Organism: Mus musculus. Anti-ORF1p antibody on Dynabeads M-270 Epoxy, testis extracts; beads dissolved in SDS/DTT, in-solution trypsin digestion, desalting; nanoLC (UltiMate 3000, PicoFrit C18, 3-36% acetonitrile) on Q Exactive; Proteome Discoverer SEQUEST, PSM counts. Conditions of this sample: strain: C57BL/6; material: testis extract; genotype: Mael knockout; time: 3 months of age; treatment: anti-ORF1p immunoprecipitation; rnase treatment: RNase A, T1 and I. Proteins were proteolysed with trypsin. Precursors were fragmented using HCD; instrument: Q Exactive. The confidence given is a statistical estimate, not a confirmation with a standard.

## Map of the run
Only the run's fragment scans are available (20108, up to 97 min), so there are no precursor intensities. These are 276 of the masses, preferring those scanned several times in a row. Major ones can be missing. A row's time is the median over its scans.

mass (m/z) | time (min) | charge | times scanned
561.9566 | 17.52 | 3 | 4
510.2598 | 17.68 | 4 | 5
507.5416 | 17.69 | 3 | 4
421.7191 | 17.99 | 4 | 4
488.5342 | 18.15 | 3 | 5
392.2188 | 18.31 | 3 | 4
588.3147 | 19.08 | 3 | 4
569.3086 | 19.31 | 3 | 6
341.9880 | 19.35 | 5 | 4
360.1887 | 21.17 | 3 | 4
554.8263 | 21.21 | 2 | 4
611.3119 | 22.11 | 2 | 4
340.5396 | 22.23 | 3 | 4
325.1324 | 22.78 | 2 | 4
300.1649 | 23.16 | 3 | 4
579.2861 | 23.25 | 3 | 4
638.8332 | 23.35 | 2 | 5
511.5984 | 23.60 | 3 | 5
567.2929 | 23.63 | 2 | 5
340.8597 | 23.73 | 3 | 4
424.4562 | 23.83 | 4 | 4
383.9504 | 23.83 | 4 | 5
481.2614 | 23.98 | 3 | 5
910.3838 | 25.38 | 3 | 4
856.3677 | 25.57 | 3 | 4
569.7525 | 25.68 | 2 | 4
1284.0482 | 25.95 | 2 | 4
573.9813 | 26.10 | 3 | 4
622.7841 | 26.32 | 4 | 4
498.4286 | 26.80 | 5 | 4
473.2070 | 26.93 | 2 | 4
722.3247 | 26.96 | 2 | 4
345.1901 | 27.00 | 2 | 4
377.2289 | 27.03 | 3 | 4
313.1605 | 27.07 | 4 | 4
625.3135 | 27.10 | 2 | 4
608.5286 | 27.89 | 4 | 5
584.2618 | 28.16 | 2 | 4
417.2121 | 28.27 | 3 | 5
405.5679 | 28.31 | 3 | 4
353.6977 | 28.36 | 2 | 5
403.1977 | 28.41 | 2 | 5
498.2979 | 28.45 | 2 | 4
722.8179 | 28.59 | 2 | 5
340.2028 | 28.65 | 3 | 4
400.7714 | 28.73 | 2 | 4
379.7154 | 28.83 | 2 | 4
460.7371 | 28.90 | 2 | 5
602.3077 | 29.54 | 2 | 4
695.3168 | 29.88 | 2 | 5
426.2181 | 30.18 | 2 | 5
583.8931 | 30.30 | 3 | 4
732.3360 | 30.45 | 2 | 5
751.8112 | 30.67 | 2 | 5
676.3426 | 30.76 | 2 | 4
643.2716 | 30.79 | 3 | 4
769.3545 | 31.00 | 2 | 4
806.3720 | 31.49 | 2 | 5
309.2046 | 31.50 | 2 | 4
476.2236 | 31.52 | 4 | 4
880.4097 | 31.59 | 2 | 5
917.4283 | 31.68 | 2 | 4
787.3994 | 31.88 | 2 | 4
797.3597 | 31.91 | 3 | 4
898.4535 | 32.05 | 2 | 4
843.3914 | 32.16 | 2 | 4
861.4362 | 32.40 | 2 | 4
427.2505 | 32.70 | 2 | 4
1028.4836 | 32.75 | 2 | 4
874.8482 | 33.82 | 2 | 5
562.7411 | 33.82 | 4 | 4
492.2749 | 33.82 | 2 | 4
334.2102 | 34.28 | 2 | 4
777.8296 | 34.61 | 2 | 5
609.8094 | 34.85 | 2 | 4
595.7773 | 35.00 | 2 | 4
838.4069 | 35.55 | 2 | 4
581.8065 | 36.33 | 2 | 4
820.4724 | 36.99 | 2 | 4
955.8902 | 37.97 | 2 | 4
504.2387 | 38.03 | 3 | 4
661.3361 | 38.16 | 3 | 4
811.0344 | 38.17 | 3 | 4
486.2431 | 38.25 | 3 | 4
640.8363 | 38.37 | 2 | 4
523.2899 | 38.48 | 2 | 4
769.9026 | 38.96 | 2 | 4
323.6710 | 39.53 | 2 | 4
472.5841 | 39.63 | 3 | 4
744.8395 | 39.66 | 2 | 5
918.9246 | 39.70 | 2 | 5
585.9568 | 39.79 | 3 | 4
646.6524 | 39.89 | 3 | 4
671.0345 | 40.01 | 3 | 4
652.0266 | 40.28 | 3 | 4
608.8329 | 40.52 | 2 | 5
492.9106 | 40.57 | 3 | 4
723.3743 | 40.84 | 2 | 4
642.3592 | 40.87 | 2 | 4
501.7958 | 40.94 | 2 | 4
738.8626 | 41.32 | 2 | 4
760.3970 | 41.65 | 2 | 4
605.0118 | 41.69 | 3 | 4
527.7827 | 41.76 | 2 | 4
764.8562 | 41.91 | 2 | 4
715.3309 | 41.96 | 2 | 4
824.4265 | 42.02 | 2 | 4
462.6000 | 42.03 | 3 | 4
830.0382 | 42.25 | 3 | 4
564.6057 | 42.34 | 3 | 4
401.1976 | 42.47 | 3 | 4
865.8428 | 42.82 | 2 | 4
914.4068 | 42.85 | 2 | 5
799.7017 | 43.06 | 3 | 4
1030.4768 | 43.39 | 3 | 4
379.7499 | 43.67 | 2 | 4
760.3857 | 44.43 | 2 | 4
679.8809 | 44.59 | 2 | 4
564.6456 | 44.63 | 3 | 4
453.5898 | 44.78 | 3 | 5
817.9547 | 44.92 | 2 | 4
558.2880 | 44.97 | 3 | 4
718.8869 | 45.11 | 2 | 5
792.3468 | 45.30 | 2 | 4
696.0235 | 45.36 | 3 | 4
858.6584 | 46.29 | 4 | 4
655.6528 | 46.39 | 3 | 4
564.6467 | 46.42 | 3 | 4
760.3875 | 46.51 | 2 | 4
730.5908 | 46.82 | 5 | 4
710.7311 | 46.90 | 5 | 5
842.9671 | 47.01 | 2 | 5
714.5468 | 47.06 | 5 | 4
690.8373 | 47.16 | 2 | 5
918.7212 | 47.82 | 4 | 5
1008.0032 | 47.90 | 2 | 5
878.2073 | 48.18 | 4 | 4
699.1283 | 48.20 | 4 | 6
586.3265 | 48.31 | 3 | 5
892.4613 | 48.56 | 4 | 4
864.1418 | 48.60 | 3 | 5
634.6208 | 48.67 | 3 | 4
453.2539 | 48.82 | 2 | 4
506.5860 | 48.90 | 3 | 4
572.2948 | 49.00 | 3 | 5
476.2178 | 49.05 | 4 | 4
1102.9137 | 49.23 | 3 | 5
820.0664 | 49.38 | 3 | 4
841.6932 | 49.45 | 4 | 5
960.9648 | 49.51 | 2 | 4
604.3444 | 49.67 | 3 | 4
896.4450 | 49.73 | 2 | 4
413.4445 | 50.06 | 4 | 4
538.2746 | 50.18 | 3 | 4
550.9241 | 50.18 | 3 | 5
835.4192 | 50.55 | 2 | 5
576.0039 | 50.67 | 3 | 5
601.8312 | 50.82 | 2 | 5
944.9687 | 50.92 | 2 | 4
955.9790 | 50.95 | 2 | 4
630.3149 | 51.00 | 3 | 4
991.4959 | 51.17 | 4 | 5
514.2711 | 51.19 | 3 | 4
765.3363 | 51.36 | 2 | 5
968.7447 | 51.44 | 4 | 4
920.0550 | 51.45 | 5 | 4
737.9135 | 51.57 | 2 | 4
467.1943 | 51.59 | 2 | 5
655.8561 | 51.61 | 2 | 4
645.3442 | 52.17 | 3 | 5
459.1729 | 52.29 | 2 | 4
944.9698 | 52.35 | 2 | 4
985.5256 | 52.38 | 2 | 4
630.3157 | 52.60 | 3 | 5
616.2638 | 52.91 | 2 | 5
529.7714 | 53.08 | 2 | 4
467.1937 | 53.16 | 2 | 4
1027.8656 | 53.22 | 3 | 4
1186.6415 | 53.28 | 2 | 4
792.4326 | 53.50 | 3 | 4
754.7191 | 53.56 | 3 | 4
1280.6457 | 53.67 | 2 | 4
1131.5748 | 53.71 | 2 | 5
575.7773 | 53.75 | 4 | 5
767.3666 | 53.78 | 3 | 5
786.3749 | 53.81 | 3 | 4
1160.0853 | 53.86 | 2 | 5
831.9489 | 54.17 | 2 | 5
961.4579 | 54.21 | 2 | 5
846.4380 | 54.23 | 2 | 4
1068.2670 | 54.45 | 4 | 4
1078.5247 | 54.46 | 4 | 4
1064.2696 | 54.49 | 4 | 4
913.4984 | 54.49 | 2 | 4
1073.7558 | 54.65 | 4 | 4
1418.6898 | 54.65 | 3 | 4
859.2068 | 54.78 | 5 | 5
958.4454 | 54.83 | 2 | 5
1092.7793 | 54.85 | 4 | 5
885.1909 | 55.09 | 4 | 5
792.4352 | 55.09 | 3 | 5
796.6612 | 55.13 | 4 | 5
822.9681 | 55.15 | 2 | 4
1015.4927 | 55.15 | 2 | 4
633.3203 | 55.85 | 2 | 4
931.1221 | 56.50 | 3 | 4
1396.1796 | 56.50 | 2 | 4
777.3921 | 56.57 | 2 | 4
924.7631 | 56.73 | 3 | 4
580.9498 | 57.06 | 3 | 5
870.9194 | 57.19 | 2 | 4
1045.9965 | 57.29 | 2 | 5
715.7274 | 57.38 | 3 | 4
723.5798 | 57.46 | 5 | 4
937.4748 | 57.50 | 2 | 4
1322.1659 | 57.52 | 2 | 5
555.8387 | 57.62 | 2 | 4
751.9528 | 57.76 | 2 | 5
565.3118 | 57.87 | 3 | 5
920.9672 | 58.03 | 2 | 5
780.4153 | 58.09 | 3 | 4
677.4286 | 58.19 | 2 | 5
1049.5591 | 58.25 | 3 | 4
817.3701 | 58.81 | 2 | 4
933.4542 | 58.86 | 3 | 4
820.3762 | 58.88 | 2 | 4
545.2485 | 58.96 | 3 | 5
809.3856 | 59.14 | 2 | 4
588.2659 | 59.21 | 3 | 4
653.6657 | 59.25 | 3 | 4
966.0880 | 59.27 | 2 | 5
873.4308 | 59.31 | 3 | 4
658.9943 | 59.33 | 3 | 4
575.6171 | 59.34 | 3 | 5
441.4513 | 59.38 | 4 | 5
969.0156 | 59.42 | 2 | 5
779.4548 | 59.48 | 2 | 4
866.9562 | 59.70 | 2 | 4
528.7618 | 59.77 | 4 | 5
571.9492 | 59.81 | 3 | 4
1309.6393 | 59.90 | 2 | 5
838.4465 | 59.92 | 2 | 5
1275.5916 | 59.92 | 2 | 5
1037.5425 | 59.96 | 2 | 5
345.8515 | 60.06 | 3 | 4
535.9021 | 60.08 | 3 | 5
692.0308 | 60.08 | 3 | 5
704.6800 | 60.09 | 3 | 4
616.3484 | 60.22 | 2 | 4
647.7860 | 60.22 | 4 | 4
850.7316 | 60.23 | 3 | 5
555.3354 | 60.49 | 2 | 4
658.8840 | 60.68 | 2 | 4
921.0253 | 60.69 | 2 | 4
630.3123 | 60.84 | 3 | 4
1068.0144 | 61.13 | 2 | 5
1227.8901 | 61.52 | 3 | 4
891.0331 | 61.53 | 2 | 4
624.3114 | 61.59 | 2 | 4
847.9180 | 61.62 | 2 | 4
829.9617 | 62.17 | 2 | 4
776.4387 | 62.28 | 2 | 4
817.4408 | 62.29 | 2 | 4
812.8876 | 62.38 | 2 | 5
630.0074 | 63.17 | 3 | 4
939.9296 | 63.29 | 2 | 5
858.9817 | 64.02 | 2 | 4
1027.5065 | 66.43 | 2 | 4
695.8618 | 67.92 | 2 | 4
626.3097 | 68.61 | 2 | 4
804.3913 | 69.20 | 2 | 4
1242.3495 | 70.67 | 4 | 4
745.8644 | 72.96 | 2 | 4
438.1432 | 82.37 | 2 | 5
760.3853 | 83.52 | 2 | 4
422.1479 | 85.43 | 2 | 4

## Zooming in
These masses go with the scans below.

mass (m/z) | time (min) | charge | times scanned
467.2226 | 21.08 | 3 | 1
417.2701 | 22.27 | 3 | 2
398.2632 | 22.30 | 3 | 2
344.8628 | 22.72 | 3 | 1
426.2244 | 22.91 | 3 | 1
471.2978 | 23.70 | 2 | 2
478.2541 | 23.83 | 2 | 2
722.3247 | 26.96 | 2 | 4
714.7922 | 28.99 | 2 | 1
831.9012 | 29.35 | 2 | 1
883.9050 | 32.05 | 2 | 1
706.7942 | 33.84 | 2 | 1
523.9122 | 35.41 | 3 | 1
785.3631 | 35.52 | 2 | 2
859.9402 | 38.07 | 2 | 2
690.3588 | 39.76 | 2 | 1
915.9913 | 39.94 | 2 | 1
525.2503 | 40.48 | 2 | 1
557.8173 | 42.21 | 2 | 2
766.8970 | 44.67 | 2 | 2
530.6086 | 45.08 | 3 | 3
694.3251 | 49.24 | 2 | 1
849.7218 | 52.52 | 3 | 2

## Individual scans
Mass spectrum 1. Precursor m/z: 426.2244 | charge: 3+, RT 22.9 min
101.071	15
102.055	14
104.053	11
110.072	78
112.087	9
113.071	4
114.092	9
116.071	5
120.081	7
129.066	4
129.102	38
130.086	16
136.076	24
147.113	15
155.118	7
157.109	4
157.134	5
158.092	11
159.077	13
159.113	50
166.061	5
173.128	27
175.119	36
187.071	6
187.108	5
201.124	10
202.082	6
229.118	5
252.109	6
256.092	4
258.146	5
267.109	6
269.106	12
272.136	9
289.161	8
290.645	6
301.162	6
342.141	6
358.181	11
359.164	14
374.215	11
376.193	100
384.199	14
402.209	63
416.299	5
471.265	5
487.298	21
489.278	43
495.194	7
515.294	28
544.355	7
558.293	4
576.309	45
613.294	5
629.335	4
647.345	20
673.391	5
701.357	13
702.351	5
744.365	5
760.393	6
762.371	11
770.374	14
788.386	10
Rank 1: RSGTIDASISNR, confident, 99%
Identified fragments: 112.087: imm. R-NH3; 157.109: y1-H2O; 158.092: y1-NH3; 159.077: int GT; 173.128: int SI-CO; 175.119: y1; 187.071: int DA; 201.124: int SI; 202.082: int SN; 229.118: int ID; 272.136: y2-NH3; 289.161: y2; 301.162: b3; 358.181: y3-H2O; 359.164: y3-NH3; 374.215: a4; 376.193: y3; 384.199: b4-H2O; 402.209: b4; 471.265: y4-H2O; 487.298: a5; 489.278: y4; 515.294: b5; 558.293: y5-H2O; 576.309: y5; 613.294: b6-NH3; 629.335: y6-H2O; 647.345: y6; 701.357: b7; 744.365: y7-H2O; 760.393: a8; 762.371: y7; 770.374: b8-H2O; 788.386: b8

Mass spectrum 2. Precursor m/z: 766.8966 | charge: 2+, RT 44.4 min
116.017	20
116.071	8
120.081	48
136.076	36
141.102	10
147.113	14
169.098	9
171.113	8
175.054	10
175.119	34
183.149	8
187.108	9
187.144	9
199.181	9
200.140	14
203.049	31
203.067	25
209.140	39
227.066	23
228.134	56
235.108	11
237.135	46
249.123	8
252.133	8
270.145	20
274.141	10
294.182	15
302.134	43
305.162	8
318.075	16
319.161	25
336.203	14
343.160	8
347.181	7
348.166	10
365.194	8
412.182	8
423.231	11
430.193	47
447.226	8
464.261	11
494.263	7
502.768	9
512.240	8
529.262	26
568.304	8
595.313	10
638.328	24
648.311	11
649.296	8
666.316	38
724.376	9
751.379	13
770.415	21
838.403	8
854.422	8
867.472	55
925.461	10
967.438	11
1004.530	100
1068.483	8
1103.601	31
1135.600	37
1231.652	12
Rank 1: SDVQVHVPTFTFR, confident, 98%
Identified fragments: 120.081: imm. F; 175.119: y1; 200.140: int VQ-CO; 203.067: b2; 209.140: int VH-CO; 228.134: int VQ; 237.135: int VH; 249.123: int TF; 274.141: a3; 302.134: b3; 305.162: y2-NH3; 336.203: int VHV; 343.160: int DVQ; 365.194: int QVH; 412.182: b4-H2O; 423.231: y3; 430.193: b4; 447.226: int PTFT; 464.261: int VQVH; 502.768: y8++; 512.240: b5-NH3; 529.262: b5; 638.328: a6; 648.311: b6-H2O; 649.296: b6-NH3; 666.316: b6; 751.379: y6-NH3; 867.472: y7; 1004.530: y8; 1103.601: y9; 1231.652: y10

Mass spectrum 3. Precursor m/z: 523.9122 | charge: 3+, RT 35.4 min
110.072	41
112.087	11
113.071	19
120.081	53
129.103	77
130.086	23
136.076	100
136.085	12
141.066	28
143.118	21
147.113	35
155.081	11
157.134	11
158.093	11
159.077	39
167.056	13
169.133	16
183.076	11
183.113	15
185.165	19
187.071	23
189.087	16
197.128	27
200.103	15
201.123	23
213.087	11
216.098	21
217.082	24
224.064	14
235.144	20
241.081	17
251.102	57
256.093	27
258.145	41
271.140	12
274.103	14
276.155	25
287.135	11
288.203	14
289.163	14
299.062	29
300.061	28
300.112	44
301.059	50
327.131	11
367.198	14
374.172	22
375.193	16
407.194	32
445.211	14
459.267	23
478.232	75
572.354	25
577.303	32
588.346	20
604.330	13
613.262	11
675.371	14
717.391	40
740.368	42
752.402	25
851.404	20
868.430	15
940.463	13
Rank 1: GTDASQAAQYVAMEK, confident, 99%
Identified fragments: 129.103: y1-H2O; 130.086: y1-NH3; 136.076: imm. Y; 141.066: b2-H2O; 147.113: y1; 159.077: b2; 256.093: b3-H2O; 258.145: y2-H2O; 271.140: int QAA; 274.103: b3; 276.155: y2; 287.135: int ASQ; 327.131: b4-H2O; 407.194: y3; 478.232: y4; 577.303: y5; 613.262: b7-H2O; 740.368: y6; 851.404: y7-NH3; 868.430: y7

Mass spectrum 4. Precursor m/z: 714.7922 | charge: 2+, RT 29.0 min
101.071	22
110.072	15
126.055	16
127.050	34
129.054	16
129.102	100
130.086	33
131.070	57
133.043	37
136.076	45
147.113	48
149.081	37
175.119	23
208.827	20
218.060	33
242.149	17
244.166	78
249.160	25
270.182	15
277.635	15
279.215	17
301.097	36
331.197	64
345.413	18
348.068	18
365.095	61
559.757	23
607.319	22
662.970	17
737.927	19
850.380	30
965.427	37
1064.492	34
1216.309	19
Rank 1: C[+57.0215]GM[+15.9949]VDDQFESPK, confident, 99%
Identified fragments: 101.071: imm. Q; 129.102: y1-H2O; 130.086: y1-NH3; 133.043: a1; 147.113: y1; 218.060: b2; 244.166: y2; 301.097: b3-CH4SO; 331.197: y3; 365.095: b3; 607.319: y5; 965.427: y8; 1064.492: y9

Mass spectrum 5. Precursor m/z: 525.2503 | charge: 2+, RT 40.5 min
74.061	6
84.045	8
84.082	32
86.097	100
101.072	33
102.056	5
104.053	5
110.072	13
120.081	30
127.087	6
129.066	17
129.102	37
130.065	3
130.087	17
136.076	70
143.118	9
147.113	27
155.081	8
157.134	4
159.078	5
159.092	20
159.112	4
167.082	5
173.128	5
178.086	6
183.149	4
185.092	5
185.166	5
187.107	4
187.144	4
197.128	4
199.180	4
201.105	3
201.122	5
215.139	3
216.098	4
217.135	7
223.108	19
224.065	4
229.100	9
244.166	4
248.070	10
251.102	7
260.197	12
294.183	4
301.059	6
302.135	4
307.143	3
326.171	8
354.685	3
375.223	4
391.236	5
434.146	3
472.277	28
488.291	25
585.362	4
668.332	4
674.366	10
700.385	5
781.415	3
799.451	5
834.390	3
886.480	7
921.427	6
Rank 1: GASC[+57.0215]WPMLK, confident, 99%
Identified fragments: 84.082: imm. K-NH3; 86.097: imm. L/I; 101.072: a2; 104.053: imm. M; 129.066: b2; 129.102: y1-H2O; 130.087: y1-NH3; 147.113: y1; 159.092: imm. W; 216.098: b3; 260.197: y2; 391.236: y3; 434.146: int SC[+57.0215]W; 488.291: y4; 674.366: y5; 834.390: y6; 921.427: y7
Likely also present: YSVDIPLDK, 2+, precursor 525.28. Ions: 251.102: b2; 375.223: y3; 472.277: y4; 585.362: y5; 700.385: y6; 799.451: y7

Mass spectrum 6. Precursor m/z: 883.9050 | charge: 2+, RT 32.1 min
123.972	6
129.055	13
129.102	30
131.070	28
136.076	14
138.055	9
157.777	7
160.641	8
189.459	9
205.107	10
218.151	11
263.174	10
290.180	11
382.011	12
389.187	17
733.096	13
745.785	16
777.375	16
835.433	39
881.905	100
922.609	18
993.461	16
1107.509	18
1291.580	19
Rank 1: KMEDGVGC[+57.0215]LETAEEAK, probable, 90%
Identified fragments: 129.102: y1-H2O; 218.151: y2; 389.187: b3; 777.375: y7; 1107.509: y10; 1291.580: b12

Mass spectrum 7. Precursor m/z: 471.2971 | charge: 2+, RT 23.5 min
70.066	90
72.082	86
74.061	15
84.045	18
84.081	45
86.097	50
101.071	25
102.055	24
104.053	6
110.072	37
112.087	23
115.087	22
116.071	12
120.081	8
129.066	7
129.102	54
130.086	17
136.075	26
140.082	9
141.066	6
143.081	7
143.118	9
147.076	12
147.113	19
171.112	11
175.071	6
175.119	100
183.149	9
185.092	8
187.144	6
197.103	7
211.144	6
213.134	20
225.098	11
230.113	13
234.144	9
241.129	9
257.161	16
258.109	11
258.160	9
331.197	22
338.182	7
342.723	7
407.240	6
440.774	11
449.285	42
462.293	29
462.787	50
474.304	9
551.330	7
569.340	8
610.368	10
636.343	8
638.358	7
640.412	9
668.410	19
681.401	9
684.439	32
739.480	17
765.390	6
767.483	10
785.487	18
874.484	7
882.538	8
Rank 1: RTPITVVR, confident, 99%
Identified fragments: 70.066: imm. P; 72.082: imm. V; 74.061: imm. T; 86.097: imm. L/I; 112.087: imm. R-NH3; 175.119: y1; 183.149: int PI-CO; 211.144: int PI; 241.129: b2-NH3; 257.161: y2-NH3; 338.182: b3-NH3; 342.723: y6++; 462.293: parent-H2O++; 462.787: parent-NH3++; 474.304: y4; 551.330: b5-H2O; 569.340: b5; 640.412: a6; 668.410: b6; 684.439: y6; 739.480: a7; 767.483: b7; 785.487: y7

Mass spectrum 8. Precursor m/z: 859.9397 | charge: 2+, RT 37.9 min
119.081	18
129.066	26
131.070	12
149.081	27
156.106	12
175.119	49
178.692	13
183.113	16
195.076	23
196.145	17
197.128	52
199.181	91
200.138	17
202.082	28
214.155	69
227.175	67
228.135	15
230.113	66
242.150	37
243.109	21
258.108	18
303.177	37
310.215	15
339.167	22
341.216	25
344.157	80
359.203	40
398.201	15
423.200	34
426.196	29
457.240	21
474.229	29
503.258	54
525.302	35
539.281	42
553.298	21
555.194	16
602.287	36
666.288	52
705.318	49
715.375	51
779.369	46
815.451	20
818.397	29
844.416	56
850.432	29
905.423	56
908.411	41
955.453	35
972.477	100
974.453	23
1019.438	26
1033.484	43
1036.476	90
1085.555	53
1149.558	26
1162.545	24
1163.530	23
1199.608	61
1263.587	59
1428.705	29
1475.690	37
Rank 1: ILTQNIQEIQDTM[+15.9949]R, confident, 99%
Identified fragments: 175.119: y1; 199.181: a2; 227.175: b2; 310.215: b3-H2O; 344.157: int TQN; 359.203: y3-CH4SO; 423.200: y3; 457.240: int LTQN; 474.229: y4-CH4SO; 553.298: b5-NH3; 602.287: y5-CH4SO; 666.288: y5; 715.375: y6-CH4SO; 779.369: y6; 844.416: y7-CH4SO; 908.411: y7; 972.477: y8-CH4SO; 1019.438: y8-NH3; 1036.476: y8; 1085.555: y9-CH4SO; 1149.558: y9; 1199.608: y10-CH4SO; 1263.587: y10; 1428.705: y12-CH4SO; 1475.690: y12-NH3

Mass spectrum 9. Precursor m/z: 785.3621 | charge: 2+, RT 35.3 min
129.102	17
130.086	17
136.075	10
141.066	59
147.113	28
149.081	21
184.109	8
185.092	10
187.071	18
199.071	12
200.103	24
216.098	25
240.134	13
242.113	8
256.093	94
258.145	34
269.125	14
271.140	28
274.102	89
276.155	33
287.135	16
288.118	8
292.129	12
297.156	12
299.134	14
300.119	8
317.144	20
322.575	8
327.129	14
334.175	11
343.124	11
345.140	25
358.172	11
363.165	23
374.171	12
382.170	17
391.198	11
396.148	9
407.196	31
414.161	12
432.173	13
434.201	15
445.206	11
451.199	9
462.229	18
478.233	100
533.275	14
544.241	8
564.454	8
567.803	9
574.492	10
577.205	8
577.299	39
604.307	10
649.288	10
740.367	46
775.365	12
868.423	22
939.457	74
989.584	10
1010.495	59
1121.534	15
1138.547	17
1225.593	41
The same neutral mass as scan 3, at another charge and at about the same time. Shared peaks include scan 3's b3, y1, y2, y3, y4, y5, y6 and y7.
Rank 1: GTDASQAAQYVAMEK, confident, 99%
Identified fragments: 129.102: y1-H2O; 130.086: y1-NH3; 136.075: imm. Y; 141.066: b2-H2O; 147.113: y1; 187.071: int DA; 200.103: int QA; 216.098: int SQ; 256.093: b3-H2O; 258.145: y2-H2O; 269.125: int ASQ-H2O; 271.140: int QAA; 274.102: b3; 276.155: y2; 287.135: int ASQ; 288.118: int TDA; 292.129: int QY; 317.144: a4; 327.129: b4-H2O; 334.175: int YVA; 345.140: b4; 358.172: int ASQA; 363.165: int AQY; 391.198: int QYV; 407.196: y3; 414.161: b5-H2O; 432.173: b5; 434.201: int AAQY; 478.233: y4; 577.299: y5; 740.367: y6; 868.423: y7; 939.457: y8; 1010.495: y9; 1121.534: y10-NH3; 1138.547: y10; 1225.593: y11

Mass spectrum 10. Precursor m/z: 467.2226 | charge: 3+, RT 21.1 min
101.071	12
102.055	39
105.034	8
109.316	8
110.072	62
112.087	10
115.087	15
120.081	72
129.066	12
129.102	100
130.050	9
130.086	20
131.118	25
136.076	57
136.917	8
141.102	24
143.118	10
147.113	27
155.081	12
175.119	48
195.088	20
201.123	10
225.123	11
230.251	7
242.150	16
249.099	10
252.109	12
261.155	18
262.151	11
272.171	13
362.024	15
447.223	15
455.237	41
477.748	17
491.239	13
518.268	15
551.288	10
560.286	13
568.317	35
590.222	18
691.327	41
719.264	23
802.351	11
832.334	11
Rank 1: KGDEC[+57.0215]ELLGHNK, probable, 85%; or none of these, unlikely, 15%
Identified fragments: 102.055: imm. E; 110.072: imm. H; 129.102: y1-H2O; 130.086: y1-NH3; 147.113: y1; 261.155: y2; 455.237: y4; 551.288: y5-NH3; 568.317: y5; 590.222: b5; 719.264: b6

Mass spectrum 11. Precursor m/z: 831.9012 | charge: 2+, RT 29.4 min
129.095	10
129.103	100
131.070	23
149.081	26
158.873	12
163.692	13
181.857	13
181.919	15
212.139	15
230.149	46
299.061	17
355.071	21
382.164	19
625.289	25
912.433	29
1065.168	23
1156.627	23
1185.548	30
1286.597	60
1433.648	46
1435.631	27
Rank 1: TKFTGTDSSIEYSAR, probable, 90%
Identified fragments: 212.139: b2-H2O; 230.149: b2; 625.289: y5; 912.433: y8; 1185.548: y11; 1286.597: y12; 1433.648: y13

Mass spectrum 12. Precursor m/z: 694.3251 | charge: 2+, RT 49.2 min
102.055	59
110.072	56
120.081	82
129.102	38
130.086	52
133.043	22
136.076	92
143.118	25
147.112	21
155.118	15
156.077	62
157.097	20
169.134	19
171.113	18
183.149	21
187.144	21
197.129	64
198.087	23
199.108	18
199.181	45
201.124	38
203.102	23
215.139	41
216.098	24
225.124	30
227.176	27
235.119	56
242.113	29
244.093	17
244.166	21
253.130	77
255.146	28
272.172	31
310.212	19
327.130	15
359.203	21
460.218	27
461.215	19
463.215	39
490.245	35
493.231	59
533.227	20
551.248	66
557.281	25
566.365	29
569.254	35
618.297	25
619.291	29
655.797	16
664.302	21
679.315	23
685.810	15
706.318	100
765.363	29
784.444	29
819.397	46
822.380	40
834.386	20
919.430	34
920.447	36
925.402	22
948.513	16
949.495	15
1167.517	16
Rank 1: [-17.0265]-QLENTISEMSPR, probable, 90%
Identified fragments: 102.055: imm. E; 197.129: a2; 225.124: b2; 255.146: y2-NH3; 272.172: y2; 359.203: y3; 490.245: y4; 551.248: b5-H2O; 569.254: b5; 619.291: y5; 685.810: parent-NH3++; 706.318: y6; 819.397: y7; 920.447: y8

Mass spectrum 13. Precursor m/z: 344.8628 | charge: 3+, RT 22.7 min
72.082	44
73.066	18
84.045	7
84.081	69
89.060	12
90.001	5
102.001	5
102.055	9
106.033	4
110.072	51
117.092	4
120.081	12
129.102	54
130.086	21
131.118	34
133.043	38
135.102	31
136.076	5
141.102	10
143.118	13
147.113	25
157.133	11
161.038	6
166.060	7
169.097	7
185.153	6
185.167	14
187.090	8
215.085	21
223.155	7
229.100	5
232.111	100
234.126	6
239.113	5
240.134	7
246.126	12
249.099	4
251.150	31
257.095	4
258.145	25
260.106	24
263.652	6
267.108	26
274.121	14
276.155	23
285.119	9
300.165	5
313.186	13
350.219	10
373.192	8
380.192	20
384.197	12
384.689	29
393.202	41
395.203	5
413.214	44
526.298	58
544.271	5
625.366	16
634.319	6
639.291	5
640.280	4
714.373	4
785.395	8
Rank 1: not identified

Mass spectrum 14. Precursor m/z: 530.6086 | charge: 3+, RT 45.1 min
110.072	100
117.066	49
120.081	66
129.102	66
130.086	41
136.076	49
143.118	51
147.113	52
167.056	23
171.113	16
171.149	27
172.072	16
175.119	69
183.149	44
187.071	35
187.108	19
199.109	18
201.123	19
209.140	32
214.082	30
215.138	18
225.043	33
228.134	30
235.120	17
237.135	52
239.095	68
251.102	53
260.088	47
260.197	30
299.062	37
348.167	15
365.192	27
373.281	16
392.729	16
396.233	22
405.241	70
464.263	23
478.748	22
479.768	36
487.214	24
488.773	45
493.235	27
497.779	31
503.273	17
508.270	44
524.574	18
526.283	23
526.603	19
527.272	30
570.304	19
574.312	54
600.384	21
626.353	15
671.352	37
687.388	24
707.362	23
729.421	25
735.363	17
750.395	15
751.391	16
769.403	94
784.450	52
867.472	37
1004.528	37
Compared with scan 2, the neutral mass is about 57.03 Da heavier. Shared peaks include scan 2's y1, y7 and y8. Shifted by that mass: scan 2's b2 to 260.088, b4 to 487.214.
Rank 1: [+57.0215]-SDVQVHVPTFTFR, likely, 70%; or none of these, unlikely, 30%
Identified fragments: 110.072: imm. H; 117.066: a1; 120.081: imm. F; 175.119: y1; 260.088: b2; 365.192: int QVH; 464.263: int VQVH; 487.214: b4; 570.304: y4; 671.352: y5; 750.395: y6-H2O; 867.472: y7; 1004.528: y8

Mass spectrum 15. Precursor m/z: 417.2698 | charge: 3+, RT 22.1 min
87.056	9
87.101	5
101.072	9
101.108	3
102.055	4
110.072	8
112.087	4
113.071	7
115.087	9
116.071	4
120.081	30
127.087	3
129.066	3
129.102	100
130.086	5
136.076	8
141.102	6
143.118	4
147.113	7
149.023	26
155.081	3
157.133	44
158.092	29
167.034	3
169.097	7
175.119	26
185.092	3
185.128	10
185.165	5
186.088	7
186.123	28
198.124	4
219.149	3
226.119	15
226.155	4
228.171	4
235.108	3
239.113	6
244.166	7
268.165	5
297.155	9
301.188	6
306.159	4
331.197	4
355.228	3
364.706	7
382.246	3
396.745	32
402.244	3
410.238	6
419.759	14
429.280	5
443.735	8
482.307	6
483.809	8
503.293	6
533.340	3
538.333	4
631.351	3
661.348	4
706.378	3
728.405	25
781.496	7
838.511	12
Rank 1: ALVKPQAIK[+57.0215]PK, likely, 75%; or none of these, unlikely, 25%
Identified fragments: 101.072: imm. Q; 101.108: imm. K; 129.102: y1-H2O; 130.086: y1-NH3; 147.113: y1; 157.133: a2; 185.128: b2; 226.155: y2-H2O; 244.166: y2; 419.759: y7++; 429.280: y3; 483.809: y8++; 533.340: y9++; 838.511: y7

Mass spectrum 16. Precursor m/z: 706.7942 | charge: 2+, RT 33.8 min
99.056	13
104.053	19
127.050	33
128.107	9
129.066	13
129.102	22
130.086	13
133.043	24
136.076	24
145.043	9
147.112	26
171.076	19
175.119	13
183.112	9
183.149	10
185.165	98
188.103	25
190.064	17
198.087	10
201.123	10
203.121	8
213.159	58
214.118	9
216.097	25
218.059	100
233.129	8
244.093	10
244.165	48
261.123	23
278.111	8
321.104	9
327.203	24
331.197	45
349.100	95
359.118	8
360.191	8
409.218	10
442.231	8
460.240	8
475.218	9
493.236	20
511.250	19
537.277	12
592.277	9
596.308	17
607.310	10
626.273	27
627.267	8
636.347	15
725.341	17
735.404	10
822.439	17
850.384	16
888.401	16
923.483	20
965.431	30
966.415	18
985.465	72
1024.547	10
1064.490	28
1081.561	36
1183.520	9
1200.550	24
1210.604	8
Relative to scan 4, this peptide measures about 16.00 Da lighter. Recurring here: scan 4's b2, y1, y2, y3, y5 and y9. Shifted by that mass: that scan's b3 to 349.100.
Rank 1: C[+57.0215]GMVDDQFESPK, confident, 99%
Identified fragments: 104.053: imm. M; 129.102: y1-H2O; 130.086: y1-NH3; 133.043: a1; 147.112: y1; 190.064: a2; 218.059: b2; 244.165: y2; 321.104: a3; 331.197: y3; 349.100: b3; 359.118: int DDQ; 442.231: y4-H2O; 460.240: y4; 607.310: y5; 1064.490: y9
Likely also present: LVNTPYVDNSYK, 2+, precursor 706.86. Ions: 213.159: b2; 327.203: b3; 511.250: y4; 626.273: y5; 725.341: y6; 985.465: y8; 1200.550: y10

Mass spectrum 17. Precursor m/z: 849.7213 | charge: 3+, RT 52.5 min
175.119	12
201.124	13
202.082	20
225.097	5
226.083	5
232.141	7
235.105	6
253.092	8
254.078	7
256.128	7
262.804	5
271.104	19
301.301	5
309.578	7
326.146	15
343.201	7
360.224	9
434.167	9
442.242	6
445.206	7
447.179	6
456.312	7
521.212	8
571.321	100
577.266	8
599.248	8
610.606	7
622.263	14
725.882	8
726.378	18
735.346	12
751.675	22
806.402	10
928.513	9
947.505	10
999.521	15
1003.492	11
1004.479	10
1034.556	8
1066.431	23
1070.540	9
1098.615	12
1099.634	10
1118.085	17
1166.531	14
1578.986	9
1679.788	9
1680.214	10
Rank 1: LGLGQAADYNYLAMGNC[+57.0215]ITC[+57.0215]EGR, probable, 90%
Identified fragments: 175.119: y1; 232.141: y2; 521.212: y4; 599.248: y10++; 622.263: y5; 726.378: b8; 735.346: y6; 1003.492: b10; 1066.431: y9; 1166.531: b11

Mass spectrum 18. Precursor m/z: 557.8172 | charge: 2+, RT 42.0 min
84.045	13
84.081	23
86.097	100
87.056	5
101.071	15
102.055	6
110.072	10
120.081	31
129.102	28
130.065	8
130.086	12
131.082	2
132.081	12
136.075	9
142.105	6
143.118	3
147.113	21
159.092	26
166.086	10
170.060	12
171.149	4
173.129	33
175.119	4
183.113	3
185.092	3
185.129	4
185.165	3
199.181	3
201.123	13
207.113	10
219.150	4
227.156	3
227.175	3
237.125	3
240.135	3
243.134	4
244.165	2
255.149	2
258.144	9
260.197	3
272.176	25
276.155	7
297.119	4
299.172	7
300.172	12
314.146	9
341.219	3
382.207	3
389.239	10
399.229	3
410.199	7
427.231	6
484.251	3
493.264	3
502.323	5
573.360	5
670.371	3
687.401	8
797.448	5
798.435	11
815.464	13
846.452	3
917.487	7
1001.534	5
Rank 1: LWQNALLEK, confident, 99%
Identified fragments: 84.045: imm. E-H2O; 84.081: imm. K-NH3; 86.097: imm. L/I; 87.056: imm. N; 101.071: imm. Q; 102.055: imm. E; 129.102: y1-H2O; 130.086: y1-NH3; 147.113: y1; 159.092: imm. W; 185.129: int AL; 199.181: int LL-CO; 227.175: int LL; 243.134: int LE; 258.144: y2-H2O; 272.176: a2; 276.155: y2; 299.172: int NAL; 300.172: b2; 314.146: int QNA; 389.239: y3; 399.229: y7-H2O++; 427.231: int QNAL; 502.323: y4; 573.360: y5; 670.371: y6-NH3; 687.401: y6; 797.448: y7-H2O; 798.435: y7-NH3; 815.464: y7; 1001.534: y8

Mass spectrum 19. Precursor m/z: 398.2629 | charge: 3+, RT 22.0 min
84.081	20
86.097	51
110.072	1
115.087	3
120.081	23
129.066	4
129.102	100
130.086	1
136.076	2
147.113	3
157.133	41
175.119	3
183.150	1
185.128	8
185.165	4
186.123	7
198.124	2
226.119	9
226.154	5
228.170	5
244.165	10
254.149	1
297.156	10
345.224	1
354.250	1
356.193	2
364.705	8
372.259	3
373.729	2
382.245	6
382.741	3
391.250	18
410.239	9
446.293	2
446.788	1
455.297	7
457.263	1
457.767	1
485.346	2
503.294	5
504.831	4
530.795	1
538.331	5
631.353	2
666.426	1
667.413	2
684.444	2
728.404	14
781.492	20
Rank 1: ALVKPQAIKPK, confident, 99%
Identified fragments: 84.081: imm. K-NH3; 86.097: imm. L/I; 129.102: y1-H2O; 130.086: y1-NH3; 147.113: y1; 157.133: a2; 185.128: b2; 198.124: int PQ-CO; 226.119: int PQ; 226.154: y2-H2O; 228.170: int VK; 244.165: y2; 297.156: int PQA; 354.250: y3-H2O; 372.259: y3; 382.741: y7-NH3++; 391.250: y7++; 410.239: int PQAI; 446.788: y8-NH3++; 455.297: y8++; 485.346: y4; 504.831: y9++; 538.331: int PQAIK; 667.413: y6-NH3; 684.444: y6; 781.492: y7
Likely also present: GAFGKPQGTVAR, 3+, precursor 396.89. Ions: 129.066: b2; 175.119: y1; 345.224: y3; 503.294: y5; 631.353: y6; 728.404: y7

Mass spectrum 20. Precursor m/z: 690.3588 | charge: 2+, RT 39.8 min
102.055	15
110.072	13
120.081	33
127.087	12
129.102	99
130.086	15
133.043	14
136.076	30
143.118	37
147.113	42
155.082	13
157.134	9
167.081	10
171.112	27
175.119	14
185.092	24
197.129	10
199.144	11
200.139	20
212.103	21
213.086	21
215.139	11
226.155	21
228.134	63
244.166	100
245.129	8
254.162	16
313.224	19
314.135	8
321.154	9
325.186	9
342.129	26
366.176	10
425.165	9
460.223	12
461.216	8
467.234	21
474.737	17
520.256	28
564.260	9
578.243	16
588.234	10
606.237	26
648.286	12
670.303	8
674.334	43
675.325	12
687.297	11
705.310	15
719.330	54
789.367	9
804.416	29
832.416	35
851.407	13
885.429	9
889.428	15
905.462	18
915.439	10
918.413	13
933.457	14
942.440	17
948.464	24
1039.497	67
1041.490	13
Rank 1: GLGLPGPNPSPMSR, confident, 99%
Identified fragments: 143.118: a2; 171.112: b2; 175.119: y1; 200.139: a3; 228.134: b3; 245.129: y2-NH3; 325.186: int GLPG; 366.176: int PGPN; 520.256: y10++; 674.334: y6; 885.429: y8; 942.440: y9; 1039.497: y10

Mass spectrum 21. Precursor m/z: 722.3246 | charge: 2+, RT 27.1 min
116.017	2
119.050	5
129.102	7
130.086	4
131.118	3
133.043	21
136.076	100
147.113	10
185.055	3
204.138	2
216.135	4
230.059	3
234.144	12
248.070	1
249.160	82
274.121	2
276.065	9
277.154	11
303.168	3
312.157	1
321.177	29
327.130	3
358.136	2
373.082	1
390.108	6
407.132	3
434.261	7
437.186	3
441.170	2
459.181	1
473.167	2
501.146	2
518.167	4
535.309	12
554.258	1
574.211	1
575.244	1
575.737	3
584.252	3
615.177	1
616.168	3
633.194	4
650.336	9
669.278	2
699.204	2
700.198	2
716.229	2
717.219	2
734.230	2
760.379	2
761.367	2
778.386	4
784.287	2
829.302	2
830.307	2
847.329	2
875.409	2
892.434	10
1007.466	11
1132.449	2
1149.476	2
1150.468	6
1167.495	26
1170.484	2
Rank 1: YIC[+57.0215]DNQDTISSK, confident, 99%
Identified fragments: 129.102: y1-H2O; 130.086: y1-NH3; 133.043: imm. C(cam); 136.076: imm. Y; 147.113: y1; 216.135: y2-H2O; 234.144: y2; 248.070: int C[+57.0215]D-CO; 249.160: a2; 274.121: int IC[+57.0215]; 276.065: int C[+57.0215]D; 277.154: b2; 303.168: y3-H2O; 321.177: y3; 358.136: int DNQ; 390.108: int C[+57.0215]DN; 434.261: y4; 437.186: b3; 459.181: int NQDT; 518.167: int C[+57.0215]DNQ; 535.309: y5; 575.244: y10-H2O++; 575.737: y10-NH3++; 584.252: y10++; 650.336: y6; 760.379: y7-H2O; 761.367: y7-NH3; 875.409: y8-NH3; 892.434: y8; 1007.466: y9; 1149.476: y10-H2O; 1150.468: y10-NH3; 1167.495: y10

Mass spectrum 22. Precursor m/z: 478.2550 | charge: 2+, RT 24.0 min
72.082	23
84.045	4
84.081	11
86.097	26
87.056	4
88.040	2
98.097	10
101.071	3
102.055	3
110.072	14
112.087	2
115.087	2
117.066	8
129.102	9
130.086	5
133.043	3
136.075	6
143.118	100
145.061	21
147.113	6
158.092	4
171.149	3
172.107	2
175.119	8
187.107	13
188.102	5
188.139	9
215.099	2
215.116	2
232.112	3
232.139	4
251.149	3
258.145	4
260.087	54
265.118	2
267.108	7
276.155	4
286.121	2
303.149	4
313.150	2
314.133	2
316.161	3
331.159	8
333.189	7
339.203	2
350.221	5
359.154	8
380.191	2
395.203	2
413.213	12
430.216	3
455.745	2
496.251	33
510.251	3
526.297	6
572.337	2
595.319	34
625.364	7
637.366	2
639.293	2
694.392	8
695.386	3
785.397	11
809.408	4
Rank 1: none found

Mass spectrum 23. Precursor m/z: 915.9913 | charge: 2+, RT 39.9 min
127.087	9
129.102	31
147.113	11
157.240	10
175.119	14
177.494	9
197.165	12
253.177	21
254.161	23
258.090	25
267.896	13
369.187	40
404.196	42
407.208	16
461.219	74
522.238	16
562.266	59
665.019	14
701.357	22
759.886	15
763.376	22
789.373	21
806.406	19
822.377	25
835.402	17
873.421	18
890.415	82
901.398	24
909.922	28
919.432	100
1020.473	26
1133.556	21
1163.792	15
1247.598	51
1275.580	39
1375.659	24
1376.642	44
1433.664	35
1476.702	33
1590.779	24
Rank 1: KILTQNIQEIQDTMR, confident, 99%
Identified fragments: 175.119: y1; 407.208: y3; 522.238: y4; 763.376: y6; 1020.473: y8; 1133.556: y9; 1247.598: y10; 1375.659: y11; 1476.702: y12

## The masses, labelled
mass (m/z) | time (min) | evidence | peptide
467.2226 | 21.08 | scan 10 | KGDEC[+57.0215]ELLGHNK
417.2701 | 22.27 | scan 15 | ALVKPQAIK[+57.0215]PK (uncertain)
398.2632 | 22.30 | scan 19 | ALVKPQAIKPK
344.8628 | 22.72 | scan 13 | not assigned
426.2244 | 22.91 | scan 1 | RSGTIDASISNR
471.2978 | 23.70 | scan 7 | RTPITVVR
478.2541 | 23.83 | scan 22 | not assigned
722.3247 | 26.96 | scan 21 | YIC[+57.0215]DNQDTISSK
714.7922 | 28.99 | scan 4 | C[+57.0215]GM[+15.9949]VDDQFESPK
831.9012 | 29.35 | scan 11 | TKFTGTDSSIEYSAR
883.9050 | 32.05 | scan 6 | KMEDGVGC[+57.0215]LETAEEAK
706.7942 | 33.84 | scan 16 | C[+57.0215]GMVDDQFESPK
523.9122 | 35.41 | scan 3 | GTDASQAAQYVAMEK
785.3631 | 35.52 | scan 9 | GTDASQAAQYVAMEK
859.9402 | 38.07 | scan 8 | ILTQNIQEIQDTM[+15.9949]R
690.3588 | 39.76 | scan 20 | GLGLPGPNPSPMSR
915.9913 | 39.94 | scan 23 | KILTQNIQEIQDTMR
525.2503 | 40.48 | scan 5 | GASC[+57.0215]WPMLK
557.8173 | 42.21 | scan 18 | LWQNALLEK
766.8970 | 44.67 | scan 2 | SDVQVHVPTFTFR
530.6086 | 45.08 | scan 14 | [+57.0215]-SDVQVHVPTFTFR (uncertain)
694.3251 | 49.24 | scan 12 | [-17.0265]-QLENTISEMSPR
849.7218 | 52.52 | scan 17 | LGLGQAADYNYLAMGNC[+57.0215]ITC[+57.0215]EGR